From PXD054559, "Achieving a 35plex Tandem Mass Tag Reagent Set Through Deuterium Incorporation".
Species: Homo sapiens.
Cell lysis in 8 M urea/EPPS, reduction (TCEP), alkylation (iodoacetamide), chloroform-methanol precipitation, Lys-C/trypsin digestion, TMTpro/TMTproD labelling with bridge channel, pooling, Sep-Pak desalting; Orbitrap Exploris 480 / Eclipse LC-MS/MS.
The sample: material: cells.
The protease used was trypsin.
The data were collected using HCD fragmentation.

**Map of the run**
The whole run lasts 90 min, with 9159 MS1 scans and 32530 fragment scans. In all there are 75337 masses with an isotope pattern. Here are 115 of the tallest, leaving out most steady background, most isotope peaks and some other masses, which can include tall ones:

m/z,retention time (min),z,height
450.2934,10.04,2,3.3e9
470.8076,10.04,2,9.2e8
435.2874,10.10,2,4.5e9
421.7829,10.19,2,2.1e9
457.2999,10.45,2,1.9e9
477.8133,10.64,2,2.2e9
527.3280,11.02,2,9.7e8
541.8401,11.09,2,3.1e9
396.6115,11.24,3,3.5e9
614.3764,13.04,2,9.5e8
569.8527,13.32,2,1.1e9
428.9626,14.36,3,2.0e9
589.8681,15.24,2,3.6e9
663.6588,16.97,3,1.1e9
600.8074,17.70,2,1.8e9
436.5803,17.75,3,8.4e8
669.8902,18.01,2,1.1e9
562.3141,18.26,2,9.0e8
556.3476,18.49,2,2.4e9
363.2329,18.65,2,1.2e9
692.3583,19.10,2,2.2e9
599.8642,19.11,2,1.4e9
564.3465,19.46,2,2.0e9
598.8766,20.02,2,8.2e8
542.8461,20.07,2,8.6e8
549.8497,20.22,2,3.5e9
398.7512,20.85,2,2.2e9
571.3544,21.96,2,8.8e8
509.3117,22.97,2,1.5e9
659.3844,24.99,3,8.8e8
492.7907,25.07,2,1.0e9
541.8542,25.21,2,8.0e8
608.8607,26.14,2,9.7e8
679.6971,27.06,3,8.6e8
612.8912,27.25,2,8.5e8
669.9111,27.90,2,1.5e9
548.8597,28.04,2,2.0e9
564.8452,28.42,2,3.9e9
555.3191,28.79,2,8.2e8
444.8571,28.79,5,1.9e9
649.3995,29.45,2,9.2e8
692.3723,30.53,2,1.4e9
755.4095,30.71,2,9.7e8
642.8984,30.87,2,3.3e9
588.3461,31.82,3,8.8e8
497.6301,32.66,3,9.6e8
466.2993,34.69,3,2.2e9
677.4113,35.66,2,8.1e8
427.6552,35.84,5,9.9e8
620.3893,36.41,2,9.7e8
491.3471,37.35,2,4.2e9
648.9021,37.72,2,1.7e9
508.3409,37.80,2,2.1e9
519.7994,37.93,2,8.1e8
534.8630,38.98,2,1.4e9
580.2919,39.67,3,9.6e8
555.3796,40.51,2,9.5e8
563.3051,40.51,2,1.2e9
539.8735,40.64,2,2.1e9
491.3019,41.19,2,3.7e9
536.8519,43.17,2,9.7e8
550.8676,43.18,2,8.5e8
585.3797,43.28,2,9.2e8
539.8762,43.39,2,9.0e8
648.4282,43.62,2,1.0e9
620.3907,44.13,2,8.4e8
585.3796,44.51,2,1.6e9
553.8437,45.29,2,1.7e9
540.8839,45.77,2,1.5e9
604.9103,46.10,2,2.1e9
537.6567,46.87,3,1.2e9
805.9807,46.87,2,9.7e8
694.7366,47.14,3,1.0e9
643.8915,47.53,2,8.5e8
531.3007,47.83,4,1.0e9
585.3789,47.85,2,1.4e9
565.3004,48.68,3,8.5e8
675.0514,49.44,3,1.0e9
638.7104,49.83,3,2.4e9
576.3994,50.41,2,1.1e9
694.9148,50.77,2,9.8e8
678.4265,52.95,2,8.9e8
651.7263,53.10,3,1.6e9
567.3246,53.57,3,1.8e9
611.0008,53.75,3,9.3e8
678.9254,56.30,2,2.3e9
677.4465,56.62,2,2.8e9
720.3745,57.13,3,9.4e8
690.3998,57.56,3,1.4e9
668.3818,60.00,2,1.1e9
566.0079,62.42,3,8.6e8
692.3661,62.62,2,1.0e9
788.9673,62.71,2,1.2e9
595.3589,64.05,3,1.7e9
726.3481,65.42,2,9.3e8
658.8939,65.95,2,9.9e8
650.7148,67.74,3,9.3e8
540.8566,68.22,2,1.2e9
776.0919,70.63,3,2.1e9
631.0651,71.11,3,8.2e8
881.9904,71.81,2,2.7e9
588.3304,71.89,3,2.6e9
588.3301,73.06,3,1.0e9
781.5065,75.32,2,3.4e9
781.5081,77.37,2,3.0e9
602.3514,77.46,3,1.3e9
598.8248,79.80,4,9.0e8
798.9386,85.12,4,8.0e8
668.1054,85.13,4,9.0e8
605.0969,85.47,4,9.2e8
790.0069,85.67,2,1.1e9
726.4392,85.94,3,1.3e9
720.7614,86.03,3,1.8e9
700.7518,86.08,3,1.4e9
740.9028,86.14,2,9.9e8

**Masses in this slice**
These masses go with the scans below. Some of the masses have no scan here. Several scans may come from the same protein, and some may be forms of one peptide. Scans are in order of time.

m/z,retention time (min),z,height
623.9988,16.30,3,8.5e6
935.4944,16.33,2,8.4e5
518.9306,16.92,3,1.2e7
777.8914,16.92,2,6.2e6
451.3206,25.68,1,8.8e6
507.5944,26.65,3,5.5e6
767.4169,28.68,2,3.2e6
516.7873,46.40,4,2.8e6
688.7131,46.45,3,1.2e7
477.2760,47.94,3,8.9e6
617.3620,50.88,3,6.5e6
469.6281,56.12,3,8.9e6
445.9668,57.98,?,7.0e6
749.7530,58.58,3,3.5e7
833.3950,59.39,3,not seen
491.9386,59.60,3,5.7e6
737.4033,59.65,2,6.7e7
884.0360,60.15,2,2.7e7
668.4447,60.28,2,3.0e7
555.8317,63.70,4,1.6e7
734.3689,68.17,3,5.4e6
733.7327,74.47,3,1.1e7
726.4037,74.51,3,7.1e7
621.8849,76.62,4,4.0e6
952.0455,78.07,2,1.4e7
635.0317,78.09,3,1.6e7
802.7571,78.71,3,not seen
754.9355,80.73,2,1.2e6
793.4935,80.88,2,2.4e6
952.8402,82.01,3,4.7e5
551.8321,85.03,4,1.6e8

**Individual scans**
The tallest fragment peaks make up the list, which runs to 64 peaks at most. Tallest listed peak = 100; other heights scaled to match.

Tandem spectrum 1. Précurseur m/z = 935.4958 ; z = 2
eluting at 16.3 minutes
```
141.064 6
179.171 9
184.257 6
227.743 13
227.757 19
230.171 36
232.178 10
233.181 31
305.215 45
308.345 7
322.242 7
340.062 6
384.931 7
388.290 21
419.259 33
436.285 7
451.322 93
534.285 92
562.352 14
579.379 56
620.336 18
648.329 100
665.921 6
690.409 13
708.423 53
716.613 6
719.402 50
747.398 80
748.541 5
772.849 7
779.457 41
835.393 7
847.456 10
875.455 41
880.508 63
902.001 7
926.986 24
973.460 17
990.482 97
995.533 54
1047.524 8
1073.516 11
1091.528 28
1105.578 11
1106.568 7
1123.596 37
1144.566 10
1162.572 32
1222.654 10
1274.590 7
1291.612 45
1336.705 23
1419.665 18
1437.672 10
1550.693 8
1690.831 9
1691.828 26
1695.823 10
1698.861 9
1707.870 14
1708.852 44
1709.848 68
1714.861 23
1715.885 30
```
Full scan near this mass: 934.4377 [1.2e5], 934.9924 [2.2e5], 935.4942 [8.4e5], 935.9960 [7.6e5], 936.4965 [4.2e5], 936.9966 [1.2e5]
Peaks accounted for: 648.329 = b3 | 990.482 = b6 | 451.322 = y1 | 534.285 = b2 | 747.398 = b4 | 880.508 = y5 | 579.379 = y2 | 995.533 = y6 | 708.423 = y3 | 719.402 = a4 | 1291.612 = b9 | 305.215 = tag ion | 875.455 = b5 | 779.457 = y4 | 1123.596 = y7 | 419.259 = b1 | 1162.572 = b8 | 1091.528 = b7 | 926.986 = precursor-NH3²⁺ | 1336.705 = y9 | 1419.665 = b10 | 620.336 = a3 | 973.460 = b6-NH3 | 562.352 = y2-NH3 | 690.409 = y3-H2O | 1073.516 = b7-H2O | 1105.578 = y7-H2O | 1222.654 = y8 | 1144.566 = b8-H2O | 847.456 = a5 | 1274.590 = b9-NH3 | 1106.568 = y7-NH3
Top hit: (tmtpro)-NDNVQDTAEQK(tmtpro)
Confidence: firm
Protein: Tumor necrosis factor receptor superfamily member 6 (FAS, P25445)

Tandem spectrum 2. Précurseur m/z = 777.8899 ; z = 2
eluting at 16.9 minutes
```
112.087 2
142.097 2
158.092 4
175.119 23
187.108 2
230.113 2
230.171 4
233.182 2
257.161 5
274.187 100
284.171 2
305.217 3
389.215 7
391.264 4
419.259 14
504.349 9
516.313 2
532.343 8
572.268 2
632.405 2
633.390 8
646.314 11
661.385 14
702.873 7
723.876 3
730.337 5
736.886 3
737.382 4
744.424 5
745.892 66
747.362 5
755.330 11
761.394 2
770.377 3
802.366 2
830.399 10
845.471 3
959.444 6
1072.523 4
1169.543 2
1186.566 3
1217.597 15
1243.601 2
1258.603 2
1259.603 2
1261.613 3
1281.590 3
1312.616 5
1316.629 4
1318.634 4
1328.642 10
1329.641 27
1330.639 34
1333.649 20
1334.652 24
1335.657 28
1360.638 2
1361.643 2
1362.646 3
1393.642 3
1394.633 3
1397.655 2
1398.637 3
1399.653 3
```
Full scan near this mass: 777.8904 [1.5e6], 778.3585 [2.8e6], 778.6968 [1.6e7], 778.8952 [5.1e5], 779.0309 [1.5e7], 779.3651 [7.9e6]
Peaks accounted for: 274.187 = y2 | 745.892 = precursor-CH4SO²⁺ | 175.119 = y1 | 1217.597 = b8-CH4SO | 661.385 = b3 | 419.259 = b1 | 646.314 = y5 | 830.399 = y7-CH4SO | 504.349 = a2 | 633.390 = a3 | 532.343 = b2 | 389.215 = y3 | 959.444 = y8-CH4SO | 747.362 = y6 | 744.424 = b4-CH4SO | 257.161 = y2-NH3 | 730.337 = y6-NH3 | 158.092 = y1-NH3 | 1072.523 = y9-CH4SO | 391.264 = a1 | 845.471 = b5-CH4SO | 1281.590 = b8 | 1362.646 = b9-H2O | 305.217 = tag ion | 112.087 = imm(R-NH3)
Top hit: (tmtpro)-NIEM(ox)TQEDVR
Confidence: firm
Protein: U5 small nuclear ribonucleoprotein 200 kDa helicase (SNRNP200, O75643)

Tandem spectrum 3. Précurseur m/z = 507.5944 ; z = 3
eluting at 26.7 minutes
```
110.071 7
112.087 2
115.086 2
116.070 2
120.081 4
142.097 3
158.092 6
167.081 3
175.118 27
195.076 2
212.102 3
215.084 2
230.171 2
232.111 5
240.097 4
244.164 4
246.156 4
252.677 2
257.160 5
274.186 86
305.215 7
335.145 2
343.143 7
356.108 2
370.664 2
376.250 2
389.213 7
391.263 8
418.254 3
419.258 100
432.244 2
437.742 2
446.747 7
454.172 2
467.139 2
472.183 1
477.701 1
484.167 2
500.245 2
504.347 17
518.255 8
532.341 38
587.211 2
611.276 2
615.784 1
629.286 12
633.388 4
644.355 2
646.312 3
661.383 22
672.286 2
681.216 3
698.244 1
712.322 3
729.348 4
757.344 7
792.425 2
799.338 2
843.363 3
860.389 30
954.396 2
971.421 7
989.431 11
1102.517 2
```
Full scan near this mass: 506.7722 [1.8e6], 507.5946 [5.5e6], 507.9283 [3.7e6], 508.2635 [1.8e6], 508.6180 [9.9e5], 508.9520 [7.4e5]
Compared with scan 2, this peptide measures about 34.00 Da lighter. Shared peaks include that scan's b1, b2, b3, y1, y2, y3 and y5.
Peaks accounted for: 419.258 = b1 | 274.186 = y2 | 532.341 = b2 | 860.389 = y7 | 175.118 = y1 | 661.383 = b3 | 504.347 = a2 | 629.286 = y5-NH3 | 989.431 = y8 | 391.263 = a1 | 518.255 = y4 | 305.215 = tag ion | 389.213 = y3 | 343.143 = MT(-h2o)Q internal | 971.421 = y8-H2O | 158.092 = y1-NH3 | 257.160 = y2-NH3 | 633.388 = a3 | 729.348 = y6 | 843.363 = y7-NH3 | 712.322 = y6-NH3 | 646.312 = y5 | 212.102 = T(-h2o)Q internal | 500.245 = y4-H2O | 112.087 = imm(R-NH3) | 215.084 = MT(-h2o) internal | 1102.517 = y9 | 644.355 = b3-NH3 | 792.425 = b4 | 472.183 = EMT(-h2o)Q internal
Top hit: (tmtpro)-NIEMT(-h2o)QEDVR
Confidence: good
Protein: U5 small nuclear ribonucleoprotein 200 kDa helicase (SNRNP200, O75643)

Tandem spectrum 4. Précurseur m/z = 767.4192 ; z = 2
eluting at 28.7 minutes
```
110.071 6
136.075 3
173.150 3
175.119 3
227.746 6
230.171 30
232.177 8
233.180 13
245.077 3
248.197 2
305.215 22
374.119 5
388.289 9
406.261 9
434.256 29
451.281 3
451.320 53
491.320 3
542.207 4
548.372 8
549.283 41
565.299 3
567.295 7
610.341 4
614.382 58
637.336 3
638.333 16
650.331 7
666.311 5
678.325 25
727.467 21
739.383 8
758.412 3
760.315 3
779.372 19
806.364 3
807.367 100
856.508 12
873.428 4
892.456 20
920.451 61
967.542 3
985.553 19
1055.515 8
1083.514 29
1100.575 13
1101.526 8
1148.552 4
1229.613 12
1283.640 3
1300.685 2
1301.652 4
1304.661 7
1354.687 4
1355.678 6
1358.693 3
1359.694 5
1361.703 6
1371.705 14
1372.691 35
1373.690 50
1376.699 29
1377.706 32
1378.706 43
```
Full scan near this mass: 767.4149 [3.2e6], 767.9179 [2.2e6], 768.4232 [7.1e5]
Peaks accounted for: 807.367 = b4 | 920.451 = b5 | 614.382 = y2 | 451.320 = y1 | 549.283 = b2 | 1083.514 = b6 | 434.256 = b1 | 678.325 = b3 | 305.215 = tag ion | 727.467 = y3 | 892.456 = a5 | 779.372 = a4 | 985.553 = y5 | 1100.575 = y6 | 856.508 = y4 | 406.261 = a1 | 1055.515 = a6 | 650.331 = a3 | 374.119 = DEE internal | 758.412 = precursor-H2O²⁺ | 136.075 = imm(Y) | 967.542 = y5-H2O | 245.077 = DE internal
Top hit: (tmtpro)-EDEEIYK(tmtpro)
Confidence: firm
Protein: Menin (MEN1, O00255)

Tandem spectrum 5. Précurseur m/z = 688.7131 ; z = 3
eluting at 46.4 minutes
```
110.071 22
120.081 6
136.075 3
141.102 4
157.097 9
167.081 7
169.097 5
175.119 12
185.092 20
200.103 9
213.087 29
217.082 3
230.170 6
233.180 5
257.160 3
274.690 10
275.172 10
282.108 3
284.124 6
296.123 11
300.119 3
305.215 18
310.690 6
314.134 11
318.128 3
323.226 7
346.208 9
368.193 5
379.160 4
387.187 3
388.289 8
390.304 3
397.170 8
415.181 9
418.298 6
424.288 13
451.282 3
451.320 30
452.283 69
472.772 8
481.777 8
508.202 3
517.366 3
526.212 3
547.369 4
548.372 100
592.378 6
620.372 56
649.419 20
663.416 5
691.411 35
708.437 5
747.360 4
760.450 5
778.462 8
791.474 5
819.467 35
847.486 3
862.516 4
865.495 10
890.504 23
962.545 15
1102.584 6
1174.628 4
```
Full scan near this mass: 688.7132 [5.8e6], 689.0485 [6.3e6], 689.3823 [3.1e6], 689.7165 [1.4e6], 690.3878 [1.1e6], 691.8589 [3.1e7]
Peaks accounted for: 548.372 = y2 | 452.283 = b1 | 620.372 = b3 | 819.467 = b5 | 691.411 = b4 | 451.320 = y1 | 213.087 = PD internal | 890.504 = b6 | 185.092 = PS internal | 649.419 = y3 | 305.215 = tag ion | 962.545 = y6 | 424.288 = a1 | 314.134 = PSE internal | 296.123 = PSE-H2O internal | 274.690 = y2²⁺ | 865.495 = y5 | 200.103 = AQ internal | 157.097 = PS-CO internal | 415.181 = PSET internal | 472.772 = y6-H2O²⁺ | 481.777 = y6²⁺ | 397.170 = PDPS internal | 778.462 = y4 | 167.081 = PS-H2O internal | 592.378 = a3 | 284.124 = APD internal | 120.081 = imm(F) | 1102.584 = b8 | 791.474 = a5 | 368.193 = PAAQ internal | 169.097 = PA internal | 760.450 = y4-H2O | 663.416 = a4 | 141.102 = PA-CO internal | 1174.628 = y8 | 862.516 = a6 | 318.128 = SET internal | 526.212 = PDPSE internal | 300.119 = DPS internal | 217.082 = SE internal | 282.108 = DPS-H2O internal | 847.486 = y5-H2O
Top hit: (tmtpro)-FPAAQAPDPSETPK(tmtpro)
Confidence: firm
Protein: Actin-binding LIM protein 1 (ABLIM1, O14639)

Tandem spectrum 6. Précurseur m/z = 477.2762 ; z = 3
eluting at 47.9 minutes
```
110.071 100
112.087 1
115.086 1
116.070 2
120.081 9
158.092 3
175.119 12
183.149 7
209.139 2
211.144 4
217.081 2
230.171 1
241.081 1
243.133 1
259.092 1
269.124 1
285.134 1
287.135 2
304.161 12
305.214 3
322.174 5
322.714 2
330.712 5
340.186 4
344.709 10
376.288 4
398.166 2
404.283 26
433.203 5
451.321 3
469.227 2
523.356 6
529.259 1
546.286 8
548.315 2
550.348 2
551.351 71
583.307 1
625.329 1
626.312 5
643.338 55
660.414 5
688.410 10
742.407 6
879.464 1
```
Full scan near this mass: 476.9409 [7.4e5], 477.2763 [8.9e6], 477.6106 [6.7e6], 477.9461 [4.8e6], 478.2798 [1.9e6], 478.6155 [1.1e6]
Peaks accounted for: 110.071 = imm(H) | 551.351 = b2 | 643.338 = y5 | 404.283 = b1 | 175.119 = y1 | 304.161 = y2 | 344.709 = b3²⁺ | 688.410 = b3 | 120.081 = imm(F) | 546.286 = y4 | 183.149 = PL-CO internal | 523.356 = a2 | 742.407 = y6 | 660.414 = a3 | 322.174 = y5²⁺ | 626.312 = y5-NH3 | 433.203 = y3 | 211.144 = PL internal | 376.288 = a1 | 340.186 = PLE internal | 158.092 = y1-NH3 | 305.214 = tag ion | 287.135 = y2-NH3 | 469.227 = PLEE internal | 625.329 = y5-H2O | 529.259 = y4-NH3 | 879.464 = y7 | 285.134 = FH internal | 112.087 = imm(R-NH3) | 259.092 = EE internal | 243.133 = LE internal | 241.081 = EE-H2O internal
Top hit: (tmtpro)-VFHVPLEER
Confidence: firm
Protein: Vigilin (HDLBP, Q00341)

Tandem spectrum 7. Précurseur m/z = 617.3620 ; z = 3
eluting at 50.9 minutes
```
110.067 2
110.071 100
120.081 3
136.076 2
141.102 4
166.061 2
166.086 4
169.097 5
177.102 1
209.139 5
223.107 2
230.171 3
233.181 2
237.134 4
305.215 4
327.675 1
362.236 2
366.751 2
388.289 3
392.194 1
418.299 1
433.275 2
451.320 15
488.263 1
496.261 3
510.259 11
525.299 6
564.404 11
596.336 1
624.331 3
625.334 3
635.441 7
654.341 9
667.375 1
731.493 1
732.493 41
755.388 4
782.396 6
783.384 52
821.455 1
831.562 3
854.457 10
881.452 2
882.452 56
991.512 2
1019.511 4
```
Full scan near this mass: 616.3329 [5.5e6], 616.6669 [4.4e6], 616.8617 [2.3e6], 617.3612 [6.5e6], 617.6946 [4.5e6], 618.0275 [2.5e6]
Peaks accounted for: 110.071 = imm(H) | 882.452 = b5 | 783.384 = b4 | 732.493 = y4 | 451.320 = y1 | 564.404 = y2 | 510.259 = b6²⁺ | 854.457 = a5 | 654.341 = b3 | 635.441 = y3 | 525.299 = b2 | 169.097 = PA internal | 209.139 = VH-CO internal | 755.388 = a4 | 1019.511 = b6 | 237.134 = VH internal | 141.102 = PA-CO internal | 305.215 = tag ion | 831.562 = y5 | 366.751 = y4²⁺ | 136.076 = imm(Y) | 991.512 = a6 | 362.236 = b1
Top hit: (tmtpro)-GYEEVHVPALK(tmtpro)
Confidence: firm
Protein: U5 small nuclear ribonucleoprotein 200 kDa helicase (SNRNP200, O75643)

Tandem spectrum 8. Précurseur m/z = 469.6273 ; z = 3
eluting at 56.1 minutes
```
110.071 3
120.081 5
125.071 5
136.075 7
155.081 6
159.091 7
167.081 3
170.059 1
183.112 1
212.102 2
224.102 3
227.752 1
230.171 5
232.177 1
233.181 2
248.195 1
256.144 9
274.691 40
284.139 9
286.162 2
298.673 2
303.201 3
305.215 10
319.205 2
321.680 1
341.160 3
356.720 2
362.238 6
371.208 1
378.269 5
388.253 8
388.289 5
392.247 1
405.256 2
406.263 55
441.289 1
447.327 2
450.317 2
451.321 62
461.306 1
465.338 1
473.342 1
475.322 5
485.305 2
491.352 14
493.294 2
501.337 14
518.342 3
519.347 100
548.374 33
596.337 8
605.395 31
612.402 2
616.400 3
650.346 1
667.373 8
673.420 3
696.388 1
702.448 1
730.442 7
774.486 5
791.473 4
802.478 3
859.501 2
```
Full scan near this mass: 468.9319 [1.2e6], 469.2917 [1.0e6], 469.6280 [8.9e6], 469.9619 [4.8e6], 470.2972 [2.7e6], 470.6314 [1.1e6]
Peaks accounted for: 519.347 = b2 | 451.321 = y1 | 406.263 = b1 | 274.691 = y2²⁺ | 548.374 = y2 | 605.395 = y3 | 491.352 = a2 | 501.337 = b2-H2O | 305.215 = tag ion | 284.139 = PW internal | 256.144 = PW-CO internal | 159.091 = imm(W) | 155.081 = GP internal | 774.486 = a4 | 378.269 = a1 | 791.473 = y4 | 616.400 = b3 | 802.478 = b4 | 303.201 = y3²⁺ | 341.160 = PWG internal | 859.501 = b5
Top hit: (tmtpro)-TLPWGPK(tmtpro)
Confidence: firm
Protein: Vigilin (HDLBP, Q00341)

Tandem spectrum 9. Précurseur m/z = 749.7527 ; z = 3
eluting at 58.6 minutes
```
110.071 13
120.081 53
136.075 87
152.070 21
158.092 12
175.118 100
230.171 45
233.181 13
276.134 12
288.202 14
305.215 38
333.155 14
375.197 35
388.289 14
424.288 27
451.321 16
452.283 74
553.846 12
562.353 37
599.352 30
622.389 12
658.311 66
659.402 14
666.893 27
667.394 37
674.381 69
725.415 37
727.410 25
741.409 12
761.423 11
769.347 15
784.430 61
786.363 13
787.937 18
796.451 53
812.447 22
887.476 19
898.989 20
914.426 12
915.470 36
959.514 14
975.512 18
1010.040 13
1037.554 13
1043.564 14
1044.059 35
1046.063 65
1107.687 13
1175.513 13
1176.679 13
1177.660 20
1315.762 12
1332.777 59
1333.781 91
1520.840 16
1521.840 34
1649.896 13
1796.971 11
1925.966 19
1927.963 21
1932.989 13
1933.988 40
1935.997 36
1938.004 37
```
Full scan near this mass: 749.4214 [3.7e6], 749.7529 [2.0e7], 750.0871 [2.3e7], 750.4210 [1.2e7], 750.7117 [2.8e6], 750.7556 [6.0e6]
Peaks accounted for: 175.118 = y1 | 1333.781 = y9+i | 452.283 = b1 | 674.381 = y6 | 784.430 = b4 | 1332.777 = y9 | 120.081 = imm(F) | 305.215 = tag ion | 667.394 = y9²⁺+i | 915.470 = b5 | 599.352 = b2 | 666.893 = y9²⁺ | 424.288 = a1 | 727.410 = b3 | 887.476 = a5 | 1520.840 = y11 | 333.155 = FQG internal | 659.402 = PEK(tmtpro) internal | 553.846 = y7²⁺ | 158.092 = y1-NH3 | 1315.762 = y9-NH3
Top hit: (tmtpro)-FFQGMPEK(tmtpro)PTTTVR
Confidence: firm
Protein: DNA mismatch repair protein Msh2 (MSH2, P43246)

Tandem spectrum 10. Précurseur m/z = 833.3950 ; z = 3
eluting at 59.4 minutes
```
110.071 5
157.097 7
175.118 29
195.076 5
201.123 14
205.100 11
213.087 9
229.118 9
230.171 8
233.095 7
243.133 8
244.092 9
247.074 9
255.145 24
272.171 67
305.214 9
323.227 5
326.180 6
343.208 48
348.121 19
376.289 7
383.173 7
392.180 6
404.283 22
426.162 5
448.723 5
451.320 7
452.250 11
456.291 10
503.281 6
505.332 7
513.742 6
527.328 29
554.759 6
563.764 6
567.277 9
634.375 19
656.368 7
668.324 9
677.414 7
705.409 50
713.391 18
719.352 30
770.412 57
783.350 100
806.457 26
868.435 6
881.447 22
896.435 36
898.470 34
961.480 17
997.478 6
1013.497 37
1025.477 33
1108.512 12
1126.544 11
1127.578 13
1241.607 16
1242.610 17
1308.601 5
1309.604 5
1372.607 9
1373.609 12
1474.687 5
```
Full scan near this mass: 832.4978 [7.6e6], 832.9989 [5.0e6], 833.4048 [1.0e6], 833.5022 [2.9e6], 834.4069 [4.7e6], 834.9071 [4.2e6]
Peaks accounted for: 783.350 = b4 | 272.171 = y2 | 770.412 = y8 | 343.208 = y3 | 1013.497 = y10 | 896.435 = b5 | 898.470 = y9 | 1025.477 = b6 | 719.352 = b4-CH4SO | 527.328 = y5 | 175.118 = y1 | 255.145 = y2-NH3 | 881.447 = y9-NH3 | 348.121 = TMD internal | 713.391 = y7 | 961.480 = b6-CH4SO | 1242.610 = y12+i | 1241.607 = y12 | 201.123 = DL-CO internal | 1373.609 = b9+i | 1108.512 = b7-H2O | 205.100 = TM-CO internal | 452.250 = b1 | 456.291 = y4 | 305.214 = tag ion | 567.277 = b2 | 229.118 = DL internal | 247.074 = MD internal | 1372.607 = b9 | 244.092 = DQ internal | 668.324 = b3 | 243.133 = LE internal | 233.095 = TM internal | 656.368 = y6 | 868.435 = a5 | 326.180 = y3-NH3 | 503.281 = b2-CH4SO | 997.478 = a6
Top hit: (tmtpro)-M(ox)DTDLETMDLDQGGEALAPR
Confidence: firm
Protein: U5 small nuclear ribonucleoprotein 200 kDa helicase (SNRNP200, O75643)

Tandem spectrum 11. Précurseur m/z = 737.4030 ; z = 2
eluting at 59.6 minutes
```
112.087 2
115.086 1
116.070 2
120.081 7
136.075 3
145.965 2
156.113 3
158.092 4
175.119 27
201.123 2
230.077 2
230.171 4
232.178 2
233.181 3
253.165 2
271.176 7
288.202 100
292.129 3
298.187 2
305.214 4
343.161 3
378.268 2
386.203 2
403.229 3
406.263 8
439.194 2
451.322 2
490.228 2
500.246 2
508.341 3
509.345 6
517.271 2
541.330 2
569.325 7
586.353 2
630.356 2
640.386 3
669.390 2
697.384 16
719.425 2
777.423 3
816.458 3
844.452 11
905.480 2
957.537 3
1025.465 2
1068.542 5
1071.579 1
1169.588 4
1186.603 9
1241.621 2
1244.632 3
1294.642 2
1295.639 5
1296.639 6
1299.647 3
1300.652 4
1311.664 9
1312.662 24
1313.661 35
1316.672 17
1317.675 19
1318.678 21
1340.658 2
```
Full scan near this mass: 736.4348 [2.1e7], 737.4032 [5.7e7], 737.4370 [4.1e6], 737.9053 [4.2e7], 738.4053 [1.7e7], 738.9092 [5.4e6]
Peaks accounted for: 288.202 = y2 | 175.119 = y1 | 697.384 = b3 | 844.452 = b4 | 1186.603 = b7 | 406.263 = b1 | 271.176 = y2-NH3 | 569.325 = b2 | 120.081 = imm(F) | 1068.542 = y8 | 158.092 = y1-NH3 | 1169.588 = b7-NH3 | 305.214 = tag ion | 292.129 = YQ internal | 816.458 = a4 | 777.423 = y6 | 957.537 = b5 | 343.161 = LND internal | 136.075 = imm(Y) | 403.229 = y3 | 500.246 = y4-NH3 | 490.228 = FLND internal | 905.480 = y7 | 669.390 = a3 | 630.356 = y5 | 517.271 = y4 | 386.203 = y3-NH3 | 112.087 = imm(R-NH3) | 230.077 = ND internal | 378.268 = a1 | 541.330 = a2 | 439.194 = YQF internal | 1071.579 = b6
Top hit: (tmtpro)-TYQFLNDIR
Confidence: firm
Protein: Ribosomal RNA processing protein 36 homolog (RRP36, Q96EU6)

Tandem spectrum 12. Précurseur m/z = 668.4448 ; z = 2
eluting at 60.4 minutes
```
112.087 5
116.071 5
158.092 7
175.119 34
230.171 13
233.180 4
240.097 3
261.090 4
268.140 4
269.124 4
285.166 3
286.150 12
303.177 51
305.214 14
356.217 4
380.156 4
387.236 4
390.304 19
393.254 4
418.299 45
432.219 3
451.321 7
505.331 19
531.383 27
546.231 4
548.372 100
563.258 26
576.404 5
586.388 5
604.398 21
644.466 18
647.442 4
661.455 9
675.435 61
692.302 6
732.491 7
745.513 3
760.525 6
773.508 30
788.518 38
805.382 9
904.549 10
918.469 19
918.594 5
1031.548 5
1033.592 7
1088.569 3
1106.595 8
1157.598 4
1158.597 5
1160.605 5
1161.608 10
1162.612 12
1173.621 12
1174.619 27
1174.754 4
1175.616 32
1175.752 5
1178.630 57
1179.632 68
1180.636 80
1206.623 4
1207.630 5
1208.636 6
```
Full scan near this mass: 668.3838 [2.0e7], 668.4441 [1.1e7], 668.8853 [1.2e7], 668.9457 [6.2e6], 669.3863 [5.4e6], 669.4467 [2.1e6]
Peaks accounted for: 548.372 = y2 | 675.435 = b4 | 418.299 = b1 | 788.518 = b5 | 604.398 = b3 | 505.331 = b2 | 390.304 = a1 | 305.214 = tag ion | 661.455 = y3 | 451.321 = y1 | 732.491 = y4 | 760.525 = a5 | 576.404 = a3 | 918.594 = y6 | 586.388 = b3-H2O | 647.442 = a4
Top hit: (tmtpro)-LSVAIPK(tmtpro)
Confidence: firm
Protein: tRNA selenocysteine 1-associated protein 1 (TRNAU1AP, Q9NX07)
Likely also present: (tmtpro)-LLIEMEQR/2 at m/z 668.39, with 175.119 = y1 | 303.177 = y2 | 432.219 = y3 | 531.383 = b2 | 563.258 = y4 | 644.466 = b3 | 692.302 = y5 | 773.508 = b4 | 805.382 = y6 | 904.549 = b5 | 918.469 = y7 | 1033.592 = b6

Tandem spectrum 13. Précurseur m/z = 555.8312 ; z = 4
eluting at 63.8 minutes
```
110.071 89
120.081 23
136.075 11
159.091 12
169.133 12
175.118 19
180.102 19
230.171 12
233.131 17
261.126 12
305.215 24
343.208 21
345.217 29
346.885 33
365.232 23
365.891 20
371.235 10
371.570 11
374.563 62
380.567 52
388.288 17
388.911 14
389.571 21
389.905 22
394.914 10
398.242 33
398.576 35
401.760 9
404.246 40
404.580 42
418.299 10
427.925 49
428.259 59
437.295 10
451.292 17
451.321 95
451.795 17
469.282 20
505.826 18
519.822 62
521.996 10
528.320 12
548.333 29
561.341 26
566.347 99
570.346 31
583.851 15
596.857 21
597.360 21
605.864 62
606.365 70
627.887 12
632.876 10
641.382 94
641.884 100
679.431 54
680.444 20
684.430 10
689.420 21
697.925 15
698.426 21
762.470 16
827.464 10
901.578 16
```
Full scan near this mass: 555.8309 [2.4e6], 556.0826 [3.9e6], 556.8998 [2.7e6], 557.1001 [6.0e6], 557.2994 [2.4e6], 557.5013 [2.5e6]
Peaks accounted for: 641.884 = b9²⁺+i | 566.347 = y2 | 451.321 = y1 | 641.382 = b9²⁺ | 110.071 = imm(H) | 606.365 = b8²⁺+i | 519.822 = b6²⁺ | 605.864 = b8²⁺ | 428.259 = b9³⁺+i | 679.431 = y3 | 380.567 = b7³⁺ | 427.925 = b9³⁺ | 404.580 = b8³⁺+i | 404.246 = b8³⁺ | 346.885 = b6³⁺ | 570.346 = b7²⁺ | 345.217 = b3²⁺ | 548.333 = y2-H2O | 561.341 = b7-H2O²⁺ | 305.215 = tag ion | 698.426 = b10²⁺+i | 597.360 = b8-H2O²⁺+i | 689.420 = b3 | 596.857 = b8-H2O²⁺ | 451.795 = b5²⁺+i | 233.131 = LM(ox)-CO internal | 451.292 = b5²⁺ | 762.470 = y4-CH4SO | 901.578 = b5 | 697.925 = b10²⁺ | 261.126 = LM(ox) internal | 632.876 = b9-NH3²⁺ | 401.760 = b4²⁺
Top hit: (tmtpro)-RLDLVHTAALM(ox)LDK(tmtpro)
Confidence: firm
Protein: U5 small nuclear ribonucleoprotein 200 kDa helicase (SNRNP200, O75643)

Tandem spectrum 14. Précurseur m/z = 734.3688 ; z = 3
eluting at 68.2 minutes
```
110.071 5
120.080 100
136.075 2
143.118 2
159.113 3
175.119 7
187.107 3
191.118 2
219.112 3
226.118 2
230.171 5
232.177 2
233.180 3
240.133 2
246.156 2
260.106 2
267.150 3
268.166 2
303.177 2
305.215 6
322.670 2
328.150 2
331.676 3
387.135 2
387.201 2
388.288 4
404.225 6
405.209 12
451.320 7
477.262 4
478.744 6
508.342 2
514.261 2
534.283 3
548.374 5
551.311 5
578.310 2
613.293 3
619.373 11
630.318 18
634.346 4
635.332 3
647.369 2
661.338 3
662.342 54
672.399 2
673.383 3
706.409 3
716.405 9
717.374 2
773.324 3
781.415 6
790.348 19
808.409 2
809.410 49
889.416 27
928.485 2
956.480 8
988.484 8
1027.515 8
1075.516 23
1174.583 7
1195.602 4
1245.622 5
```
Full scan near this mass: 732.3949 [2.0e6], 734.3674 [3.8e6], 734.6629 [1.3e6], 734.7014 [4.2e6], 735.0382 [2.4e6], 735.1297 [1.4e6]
Peaks accounted for: 120.080 = imm(F) | 662.342 = b4 | 809.410 = b5 | 889.416 = y8 | 1075.516 = y10 | 790.348 = y7 | 630.318 = y6 | 405.209 = FAVS internal | 956.480 = b6 | 988.484 = y9 | 1027.515 = b7 | 175.119 = y1 | 1174.583 = y11 | 781.415 = a5 | 305.215 = tag ion | 404.225 = y4 | 1245.622 = y12 | 477.262 = b2 | 634.346 = a4 | 1195.602 = b9-H2O | 613.293 = y6-NH3 | 534.283 = b3 | 187.107 = VS internal | 219.112 = FA internal | 159.113 = VS-CO internal | 773.324 = y7-NH3 | 928.485 = a6 | 387.201 = y4-NH3 | 387.135 = C(cam)PE internal | 246.156 = y2 | 260.106 = VC(cam) internal | 191.118 = FA-CO internal | 328.150 = PET internal | 303.177 = y3
Top hit: (tmtpro)-GDGQFFAVSVVC(cam)PETGAR
Confidence: firm
Protein: Elongator complex protein 1 (ELP1, O95163)

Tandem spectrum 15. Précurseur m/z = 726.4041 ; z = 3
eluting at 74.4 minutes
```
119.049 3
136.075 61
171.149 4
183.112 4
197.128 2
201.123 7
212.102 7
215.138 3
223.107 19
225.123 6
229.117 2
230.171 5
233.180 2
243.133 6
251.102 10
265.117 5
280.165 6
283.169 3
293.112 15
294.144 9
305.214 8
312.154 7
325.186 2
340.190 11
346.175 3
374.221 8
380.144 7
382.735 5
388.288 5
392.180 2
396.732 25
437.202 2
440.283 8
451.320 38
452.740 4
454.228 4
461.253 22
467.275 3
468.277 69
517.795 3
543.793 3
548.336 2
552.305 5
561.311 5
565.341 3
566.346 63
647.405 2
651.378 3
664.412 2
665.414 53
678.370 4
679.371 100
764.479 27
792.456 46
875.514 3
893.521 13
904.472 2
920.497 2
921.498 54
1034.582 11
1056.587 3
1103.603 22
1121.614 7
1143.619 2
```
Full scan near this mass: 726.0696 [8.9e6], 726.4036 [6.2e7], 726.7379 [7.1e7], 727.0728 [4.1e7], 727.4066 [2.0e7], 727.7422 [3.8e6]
Peaks accounted for: 679.371 = b3 | 468.277 = b1 | 566.346 = y2 | 136.075 = imm(Y) | 921.498 = b5 | 665.414 = y3 | 792.456 = b4 | 451.320 = y1 | 764.479 = y4 | 1103.603 = b7-H2O | 223.107 = SY-CO internal | 293.112 = YE internal | 893.521 = y5 | 1034.582 = b6 | 251.102 = SY internal | 305.214 = tag ion | 440.283 = a1 | 380.144 = SYE internal | 212.102 = PN internal | 1121.614 = b7 | 201.123 = LS internal | 243.133 = IE internal | 225.123 = IE-H2O internal | 265.117 = YE-CO internal | 454.228 = PNIE internal | 183.112 = LS-H2O internal | 875.514 = y5-H2O | 651.378 = a3 | 215.138 = IE-CO internal | 1056.587 = y6 | 1143.619 = y7 | 229.117 = EV internal | 325.186 = PNI internal | 904.472 = b5-NH3 | 548.336 = y2-H2O | 392.180 = YEV internal | 647.405 = y3-H2O
Top hit: (tmtpro)-YPNIELSYEVVDK(tmtpro)
Confidence: firm
Protein: U5 small nuclear ribonucleoprotein 200 kDa helicase (SNRNP200, O75643)

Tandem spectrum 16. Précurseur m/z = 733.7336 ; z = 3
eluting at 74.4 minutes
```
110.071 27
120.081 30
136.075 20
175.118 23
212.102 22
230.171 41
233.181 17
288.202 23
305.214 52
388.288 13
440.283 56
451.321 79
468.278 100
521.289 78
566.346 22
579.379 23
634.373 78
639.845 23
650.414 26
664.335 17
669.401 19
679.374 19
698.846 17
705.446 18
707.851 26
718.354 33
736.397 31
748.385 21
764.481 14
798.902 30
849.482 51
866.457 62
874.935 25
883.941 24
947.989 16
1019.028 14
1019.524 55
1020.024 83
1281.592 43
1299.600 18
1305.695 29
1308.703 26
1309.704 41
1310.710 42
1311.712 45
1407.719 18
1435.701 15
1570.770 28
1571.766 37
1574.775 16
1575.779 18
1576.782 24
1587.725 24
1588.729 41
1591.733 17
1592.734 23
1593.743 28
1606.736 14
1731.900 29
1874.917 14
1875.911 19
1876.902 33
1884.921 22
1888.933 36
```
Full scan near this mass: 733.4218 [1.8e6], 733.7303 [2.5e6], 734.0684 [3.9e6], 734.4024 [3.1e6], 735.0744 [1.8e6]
Compared with scan 15, the neutral mass is about 21.99 Da heavier. The peaks in common include that scan's b1, b3, y1, y2 and y4.
Peaks accounted for: 468.278 = b1 | 451.321 = y1 | 866.457 = y12²⁺ | 440.283 = a1 | 305.214 = tag ion | 1731.900 = y12 | 639.845 = y8²⁺ | 566.346 = y2 | 136.075 = imm(Y) | 679.374 = b3 | 1407.719 = y9 | 1435.701 = b9 | 764.481 = y4
Top hit: (tmtpro)-YPNIELSYEVVDK(tmtpro) + a sodium ion in place of a proton (+21.982 Da) (site open)
Confidence: good
Protein: U5 small nuclear ribonucleoprotein 200 kDa helicase (SNRNP200, O75643)

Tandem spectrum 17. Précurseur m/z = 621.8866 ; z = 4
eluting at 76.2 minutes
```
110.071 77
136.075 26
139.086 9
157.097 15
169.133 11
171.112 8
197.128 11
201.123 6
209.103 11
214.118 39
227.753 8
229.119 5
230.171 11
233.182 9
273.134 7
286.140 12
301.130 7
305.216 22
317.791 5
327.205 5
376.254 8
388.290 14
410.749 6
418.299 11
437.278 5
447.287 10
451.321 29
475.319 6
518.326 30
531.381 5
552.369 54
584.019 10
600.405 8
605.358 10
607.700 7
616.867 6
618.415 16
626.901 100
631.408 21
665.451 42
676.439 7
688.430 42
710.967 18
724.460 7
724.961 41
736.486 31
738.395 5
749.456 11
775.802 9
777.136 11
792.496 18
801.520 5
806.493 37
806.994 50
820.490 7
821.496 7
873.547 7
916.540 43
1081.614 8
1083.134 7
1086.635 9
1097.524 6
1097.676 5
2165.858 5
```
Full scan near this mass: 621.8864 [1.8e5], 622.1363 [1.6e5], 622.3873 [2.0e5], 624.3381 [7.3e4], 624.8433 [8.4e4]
Peaks accounted for: 626.901 = b6²⁺ | 110.071 = imm(H) | 552.369 = y2 | 806.994 = b9²⁺+i | 665.451 = y3 | 724.961 = b8²⁺ | 806.493 = b9²⁺ | 736.486 = y4 | 451.321 = y1 | 136.075 = imm(Y) | 305.216 = tag ion | 792.496 = a5 | 618.415 = b3 | 169.133 = PV-CO internal | 749.456 = b4 | 197.128 = PV internal | 418.299 = b1 | 209.103 = HA internal | 600.405 = b3-H2O | 821.496 = b5+i | 301.130 = YH internal | 820.490 = b5 | 873.547 = y5 | 273.134 = YH-CO internal | 201.123 = LS internal | 616.867 = y8²⁺ | 437.278 = y5²⁺ | 531.381 = b2
Top hit: (tmtpro)-LLSMAK(tmtpro)PVYHAITK(tmtpro)
Confidence: firm
Protein: U5 small nuclear ribonucleoprotein 200 kDa helicase (SNRNP200, O75643)

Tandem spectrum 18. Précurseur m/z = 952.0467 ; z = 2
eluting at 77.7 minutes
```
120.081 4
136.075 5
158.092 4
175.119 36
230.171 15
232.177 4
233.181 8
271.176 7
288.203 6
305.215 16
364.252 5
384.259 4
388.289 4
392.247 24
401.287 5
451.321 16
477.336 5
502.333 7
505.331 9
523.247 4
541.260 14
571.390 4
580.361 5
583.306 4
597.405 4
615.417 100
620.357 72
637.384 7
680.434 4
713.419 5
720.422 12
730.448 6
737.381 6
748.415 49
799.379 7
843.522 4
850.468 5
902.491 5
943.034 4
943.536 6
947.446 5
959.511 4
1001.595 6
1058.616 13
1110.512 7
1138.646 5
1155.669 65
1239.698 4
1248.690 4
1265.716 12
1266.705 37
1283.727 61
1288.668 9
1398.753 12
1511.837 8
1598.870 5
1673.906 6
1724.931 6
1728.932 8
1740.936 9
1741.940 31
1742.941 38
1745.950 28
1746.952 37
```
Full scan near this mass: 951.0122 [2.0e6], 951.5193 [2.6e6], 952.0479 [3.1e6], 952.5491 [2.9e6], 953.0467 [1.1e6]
Peaks accounted for: 615.417 = y5 | 620.357 = b3 | 1155.669 = y11 | 1283.727 = y12 | 748.415 = b4 | 1266.705 = y12-NH3 | 175.119 = y1 | 392.247 = b1 | 305.215 = tag ion | 541.260 = PGGTLD internal | 1058.616 = y10 | 1398.753 = y13 | 1265.716 = y12-H2O | 720.422 = a4 | 1288.668 = b10 | 505.331 = b2 | 1511.837 = y14 | 271.176 = y2-NH3 | 502.333 = y4 | 943.536 = precursor-NH3²⁺ | 1001.595 = y9 | 730.448 = y6 | 288.203 = y2 | 364.252 = a1 | 1598.870 = b13-NH3 | 401.287 = y3 | 477.336 = a2 | 902.491 = b6 | 1138.646 = y11-NH3 | 713.419 = y6-NH3 | 943.034 = precursor-H2O²⁺ | 843.522 = y7 | 959.511 = b7 | 158.092 = y1-NH3 | 384.259 = y3-NH3 | 597.405 = y5-H2O
Top hit: (tmtpro)-SLDQPGGTLDLTLIR
Confidence: firm
Protein: Transcription intermediary factor 1-beta (TRIM28, Q13263)

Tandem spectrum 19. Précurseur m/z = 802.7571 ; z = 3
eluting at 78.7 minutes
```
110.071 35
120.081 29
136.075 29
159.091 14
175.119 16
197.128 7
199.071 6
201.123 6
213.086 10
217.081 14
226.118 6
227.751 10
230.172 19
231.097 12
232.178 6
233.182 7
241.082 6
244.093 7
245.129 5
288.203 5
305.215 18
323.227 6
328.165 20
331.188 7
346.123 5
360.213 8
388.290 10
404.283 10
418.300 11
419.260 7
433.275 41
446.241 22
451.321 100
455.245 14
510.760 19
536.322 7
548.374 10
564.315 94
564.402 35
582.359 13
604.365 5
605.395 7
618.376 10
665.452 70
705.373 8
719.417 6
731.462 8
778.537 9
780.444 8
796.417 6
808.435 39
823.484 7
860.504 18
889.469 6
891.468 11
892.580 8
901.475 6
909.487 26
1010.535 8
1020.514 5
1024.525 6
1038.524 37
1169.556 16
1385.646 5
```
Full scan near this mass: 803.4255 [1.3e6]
Peaks accounted for: 451.321 = y1 | 564.315 = b2 | 665.452 = y3 | 433.275 = b1 | 808.435 = b4 | 1038.524 = b6 | 564.402 = y2 | 120.081 = imm(F) | 909.487 = b5 | 305.215 = tag ion | 1169.556 = b7 | 217.081 = SE internal | 231.097 = TE internal | 891.468 = b5-H2O | 213.086 = TE-H2O internal | 778.537 = y4 | 892.580 = y5 | 780.444 = a4 | 1010.535 = a6 | 536.322 = a2 | 244.093 = EN internal | 199.071 = SE-H2O internal | 1385.646 = b9 | 346.123 = SEE internal | 245.129 = PF internal | 1020.514 = b6-H2O
Top hit: (tmtpro)-QMPFTEMSEENITIK(tmtpro)
Confidence: firm
Protein: DNA mismatch repair protein Msh2 (MSH2, P43246)

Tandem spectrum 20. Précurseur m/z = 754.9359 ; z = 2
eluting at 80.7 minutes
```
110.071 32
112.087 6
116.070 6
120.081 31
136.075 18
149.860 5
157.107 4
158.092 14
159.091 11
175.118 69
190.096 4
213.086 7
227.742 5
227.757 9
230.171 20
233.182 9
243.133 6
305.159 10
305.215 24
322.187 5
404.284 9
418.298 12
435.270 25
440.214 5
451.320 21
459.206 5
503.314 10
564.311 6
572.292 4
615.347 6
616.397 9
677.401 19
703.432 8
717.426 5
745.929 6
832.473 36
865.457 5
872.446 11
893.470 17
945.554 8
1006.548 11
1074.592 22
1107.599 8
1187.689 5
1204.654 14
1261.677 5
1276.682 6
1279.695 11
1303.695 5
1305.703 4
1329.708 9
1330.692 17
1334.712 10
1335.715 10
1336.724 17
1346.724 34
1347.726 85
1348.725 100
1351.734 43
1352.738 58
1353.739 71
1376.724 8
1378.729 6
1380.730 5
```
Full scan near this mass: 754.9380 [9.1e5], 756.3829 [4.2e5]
Peaks accounted for: 175.118 = y1 | 832.473 = b5 | 120.081 = imm(F) | 435.270 = y3 | 305.215 = tag ion | 1074.592 = b7 | 677.401 = y5 | 893.470 = y7 | 158.092 = y1-NH3 | 1006.548 = y8 | 305.159 = y2-NH3 | 503.314 = b2 | 616.397 = b3 | 703.432 = b4 | 1107.599 = y9 | 945.554 = b6 | 112.087 = imm(R-NH3) | 564.311 = y4 | 745.929 = precursor-H2O²⁺ | 322.187 = y2 | 459.206 = SEIE internal | 1187.689 = b8 | 157.107 = y1-H2O
Top hit: (tmtpro)-PTLSEIELFR
Confidence: firm
Protein: U5 small nuclear ribonucleoprotein 200 kDa helicase (SNRNP200, O75643)

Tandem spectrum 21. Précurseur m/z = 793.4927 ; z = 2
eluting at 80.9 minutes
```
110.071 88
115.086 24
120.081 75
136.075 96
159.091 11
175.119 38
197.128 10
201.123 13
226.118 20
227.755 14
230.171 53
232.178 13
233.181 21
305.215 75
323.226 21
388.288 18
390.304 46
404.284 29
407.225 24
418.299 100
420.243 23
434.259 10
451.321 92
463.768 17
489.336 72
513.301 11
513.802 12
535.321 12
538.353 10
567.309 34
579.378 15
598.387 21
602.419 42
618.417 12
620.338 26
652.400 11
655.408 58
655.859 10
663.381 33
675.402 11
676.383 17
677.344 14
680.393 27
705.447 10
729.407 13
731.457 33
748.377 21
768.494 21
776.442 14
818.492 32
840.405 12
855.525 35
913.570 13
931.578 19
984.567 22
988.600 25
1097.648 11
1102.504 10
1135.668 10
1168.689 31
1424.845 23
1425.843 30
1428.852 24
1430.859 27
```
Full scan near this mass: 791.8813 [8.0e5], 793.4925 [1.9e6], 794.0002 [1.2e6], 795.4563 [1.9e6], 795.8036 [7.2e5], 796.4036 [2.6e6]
Peaks accounted for: 418.299 = b1 | 451.321 = y1 | 305.215 = tag ion | 120.081 = imm(F) | 489.336 = b2 | 655.408 = y3 | 390.304 = a1 | 602.419 = b3 | 855.525 = y5 | 731.457 = b4 | 818.492 = b5 | 1168.689 = y8 | 988.600 = b7 | 984.567 = y6 | 768.494 = y4 | 598.387 = y2 | 931.578 = b6 | 201.123 = SL internal | 913.570 = b6-H2O | 1097.648 = y7 | 1135.668 = b8
Top hit: (tmtpro)-IAIESLGFK(tmtpro)
Confidence: firm
Protein: S-adenosylmethionine sensor upstream of mTORC1 (SAMTOR, Q1RMZ1)

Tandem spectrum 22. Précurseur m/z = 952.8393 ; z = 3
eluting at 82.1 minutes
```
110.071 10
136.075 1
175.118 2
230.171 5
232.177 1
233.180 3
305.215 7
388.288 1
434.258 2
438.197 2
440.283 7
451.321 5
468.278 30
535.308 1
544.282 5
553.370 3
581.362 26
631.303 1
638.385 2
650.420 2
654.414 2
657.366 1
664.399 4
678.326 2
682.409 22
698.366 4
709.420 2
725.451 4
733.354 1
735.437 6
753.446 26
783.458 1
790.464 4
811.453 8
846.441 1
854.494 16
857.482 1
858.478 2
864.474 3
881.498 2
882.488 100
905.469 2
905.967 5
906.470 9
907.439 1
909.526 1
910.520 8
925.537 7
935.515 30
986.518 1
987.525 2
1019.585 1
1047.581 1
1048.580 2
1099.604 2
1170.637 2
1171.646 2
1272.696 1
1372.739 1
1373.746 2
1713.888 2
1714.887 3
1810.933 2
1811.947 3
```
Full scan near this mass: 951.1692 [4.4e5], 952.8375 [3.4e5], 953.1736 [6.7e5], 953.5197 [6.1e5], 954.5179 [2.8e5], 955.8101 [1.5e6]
Peaks accounted for: 110.071 = imm(H) | 811.453 = b4 | 910.520 = b5 | 305.215 = tag ion | 544.282 = y5 | 698.366 = b3 | 1099.604 = y10 | 1171.646 = y11+i | 434.258 = b1 | 905.469 = y17²⁺ | 1048.580 = b6+i | 175.118 = y1 | 1170.637 = y11 | 1047.581 = b6 | 1372.739 = y13 | 857.482 = y8 | 136.075 = imm(Y) | 986.518 = y9 | 657.366 = y6 | 535.308 = b2 | 783.458 = a4 | 1019.585 = a6
Top hit: (tmtpro)-ETYLVHPPQDTTALESLIPSANR
Confidence: good
Protein: Leucine-rich repeats and immunoglobulin-like domains protein 2 (LRIG2, O94898)

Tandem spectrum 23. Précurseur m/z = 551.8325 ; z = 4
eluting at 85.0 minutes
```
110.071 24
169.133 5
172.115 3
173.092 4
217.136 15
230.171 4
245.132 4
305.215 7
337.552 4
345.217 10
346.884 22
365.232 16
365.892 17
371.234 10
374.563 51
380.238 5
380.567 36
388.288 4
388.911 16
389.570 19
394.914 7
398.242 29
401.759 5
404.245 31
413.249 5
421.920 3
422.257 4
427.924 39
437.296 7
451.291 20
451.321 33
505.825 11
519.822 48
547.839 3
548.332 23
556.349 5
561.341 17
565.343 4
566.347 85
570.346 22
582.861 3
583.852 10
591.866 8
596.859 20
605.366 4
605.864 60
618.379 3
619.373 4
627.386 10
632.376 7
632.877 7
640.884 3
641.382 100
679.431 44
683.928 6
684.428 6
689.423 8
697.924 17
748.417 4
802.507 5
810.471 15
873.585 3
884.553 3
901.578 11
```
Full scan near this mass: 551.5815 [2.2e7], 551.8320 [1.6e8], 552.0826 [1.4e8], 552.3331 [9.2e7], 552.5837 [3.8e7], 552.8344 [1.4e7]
Relative to scan 13, the neutral mass is about 15.99 Da lighter. Recurring here: scan 13's b8²⁺, b8³⁺, b9²⁺, b9³⁺, b10²⁺, y1, y2 and y3.
Peaks accounted for: 641.382 = b9²⁺ | 566.347 = y2 | 605.864 = b8²⁺ | 519.822 = b6²⁺ | 679.431 = y3 | 427.924 = b9³⁺ | 380.567 = b7³⁺ | 451.321 = y1 | 404.245 = b8³⁺ | 110.071 = imm(H) | 548.332 = y2-H2O | 346.884 = b6³⁺ | 570.346 = b7²⁺ | 596.859 = b8-H2O²⁺ | 451.291 = b5²⁺ | 561.341 = b7-H2O²⁺ | 697.924 = b10²⁺ | 217.136 = LM-CO internal | 810.471 = y4 | 901.578 = b5 | 345.217 = b3²⁺ | 689.423 = b3 | 632.877 = b9-H2O²⁺+i | 305.215 = tag ion | 632.376 = b9-H2O²⁺ | 401.759 = b4²⁺ | 802.507 = b4 | 173.092 = TA internal | 245.132 = LM internal | 873.585 = a5 | 884.553 = b5-NH3
Top hit: (tmtpro)-RLDLVHTAALMLDK(tmtpro)
Confidence: firm
Protein: U5 small nuclear ribonucleoprotein 200 kDa helicase (SNRNP200, O75643)

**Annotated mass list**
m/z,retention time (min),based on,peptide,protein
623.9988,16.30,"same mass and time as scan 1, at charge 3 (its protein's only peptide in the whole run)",(tmtpro)-NDNVQDTAEQK(tmtpro),FAS (rests on one peptide)
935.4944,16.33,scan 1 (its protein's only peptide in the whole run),(tmtpro)-NDNVQDTAEQK(tmtpro),FAS (rests on one peptide)
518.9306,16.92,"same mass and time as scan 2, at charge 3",(tmtpro)-NIEM(ox)TQEDVR,SNRNP200
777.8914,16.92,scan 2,(tmtpro)-NIEM(ox)TQEDVR,SNRNP200
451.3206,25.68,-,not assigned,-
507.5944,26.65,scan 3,(tmtpro)-NIEMT(-h2o)QEDVR,SNRNP200
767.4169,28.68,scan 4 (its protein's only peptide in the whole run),(tmtpro)-EDEEIYK(tmtpro),MEN1 (rests on one peptide)
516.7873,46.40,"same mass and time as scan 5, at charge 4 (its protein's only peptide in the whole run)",(tmtpro)-FPAAQAPDPSETPK(tmtpro),ABLIM1 (rests on one peptide)
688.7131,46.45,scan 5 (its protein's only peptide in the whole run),(tmtpro)-FPAAQAPDPSETPK(tmtpro),ABLIM1 (rests on one peptide)
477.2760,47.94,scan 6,(tmtpro)-VFHVPLEER,HDLBP
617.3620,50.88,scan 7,(tmtpro)-GYEEVHVPALK(tmtpro),SNRNP200
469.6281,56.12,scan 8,(tmtpro)-TLPWGPK(tmtpro),HDLBP
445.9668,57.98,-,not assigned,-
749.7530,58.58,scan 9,(tmtpro)-FFQGMPEK(tmtpro)PTTTVR,MSH2
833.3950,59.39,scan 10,(tmtpro)-M(ox)DTDLETMDLDQGGEALAPR,SNRNP200
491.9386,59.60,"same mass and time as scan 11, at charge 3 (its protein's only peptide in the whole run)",(tmtpro)-TYQFLNDIR,RRP36 (rests on one peptide)
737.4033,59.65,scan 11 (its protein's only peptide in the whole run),(tmtpro)-TYQFLNDIR,RRP36 (rests on one peptide)
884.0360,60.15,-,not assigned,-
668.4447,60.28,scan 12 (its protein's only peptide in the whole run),(tmtpro)-LSVAIPK(tmtpro),TRNAU1AP (rests on one peptide)
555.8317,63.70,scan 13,(tmtpro)-RLDLVHTAALM(ox)LDK(tmtpro),SNRNP200
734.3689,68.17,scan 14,(tmtpro)-GDGQFFAVSVVC(cam)PETGAR,ELP1
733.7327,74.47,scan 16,(tmtpro)-YPNIELSYEVVDK(tmtpro) with a sodium ion in place of a proton (+21.982 Da); the site is not settled,SNRNP200
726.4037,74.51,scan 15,(tmtpro)-YPNIELSYEVVDK(tmtpro),SNRNP200
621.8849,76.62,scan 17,(tmtpro)-LLSMAK(tmtpro)PVYHAITK(tmtpro),SNRNP200
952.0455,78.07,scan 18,(tmtpro)-SLDQPGGTLDLTLIR,TRIM28
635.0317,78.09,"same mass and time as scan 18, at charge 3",(tmtpro)-SLDQPGGTLDLTLIR,TRIM28
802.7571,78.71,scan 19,(tmtpro)-QMPFTEMSEENITIK(tmtpro),MSH2
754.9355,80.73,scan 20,(tmtpro)-PTLSEIELFR,SNRNP200
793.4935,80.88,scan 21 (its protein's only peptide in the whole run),(tmtpro)-IAIESLGFK(tmtpro),SAMTOR (rests on one peptide)
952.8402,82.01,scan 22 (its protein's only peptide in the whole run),(tmtpro)-ETYLVHPPQDTTALESLIPSANR,LRIG2 (rests on one peptide)
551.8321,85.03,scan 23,(tmtpro)-RLDLVHTAALMLDK(tmtpro),SNRNP200

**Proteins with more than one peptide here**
- Scans 2, 3, 7, 10, 13, 15, 16, 17, 20 and 23: 7 peptides of U5 small nuclear ribonucleoprotein 200 kDa helicase (SNRNP200, O75643). These scans cover residues 387-406, 441-451, 638-647, 953-966, 1007-1016, 1539-1552 and 2014-2026 of its 2136 residues.
- Scans 6 and 8: 2 peptides of Vigilin (HDLBP, Q00341). These scans cover residues 79-87 and 1261-1267 of its 1268 residues.
- Scans 9 and 19: 2 peptides of DNA mismatch repair protein Msh2 (MSH2, P43246). These scans cover residues 22-35 and 893-907 of its 934 residues.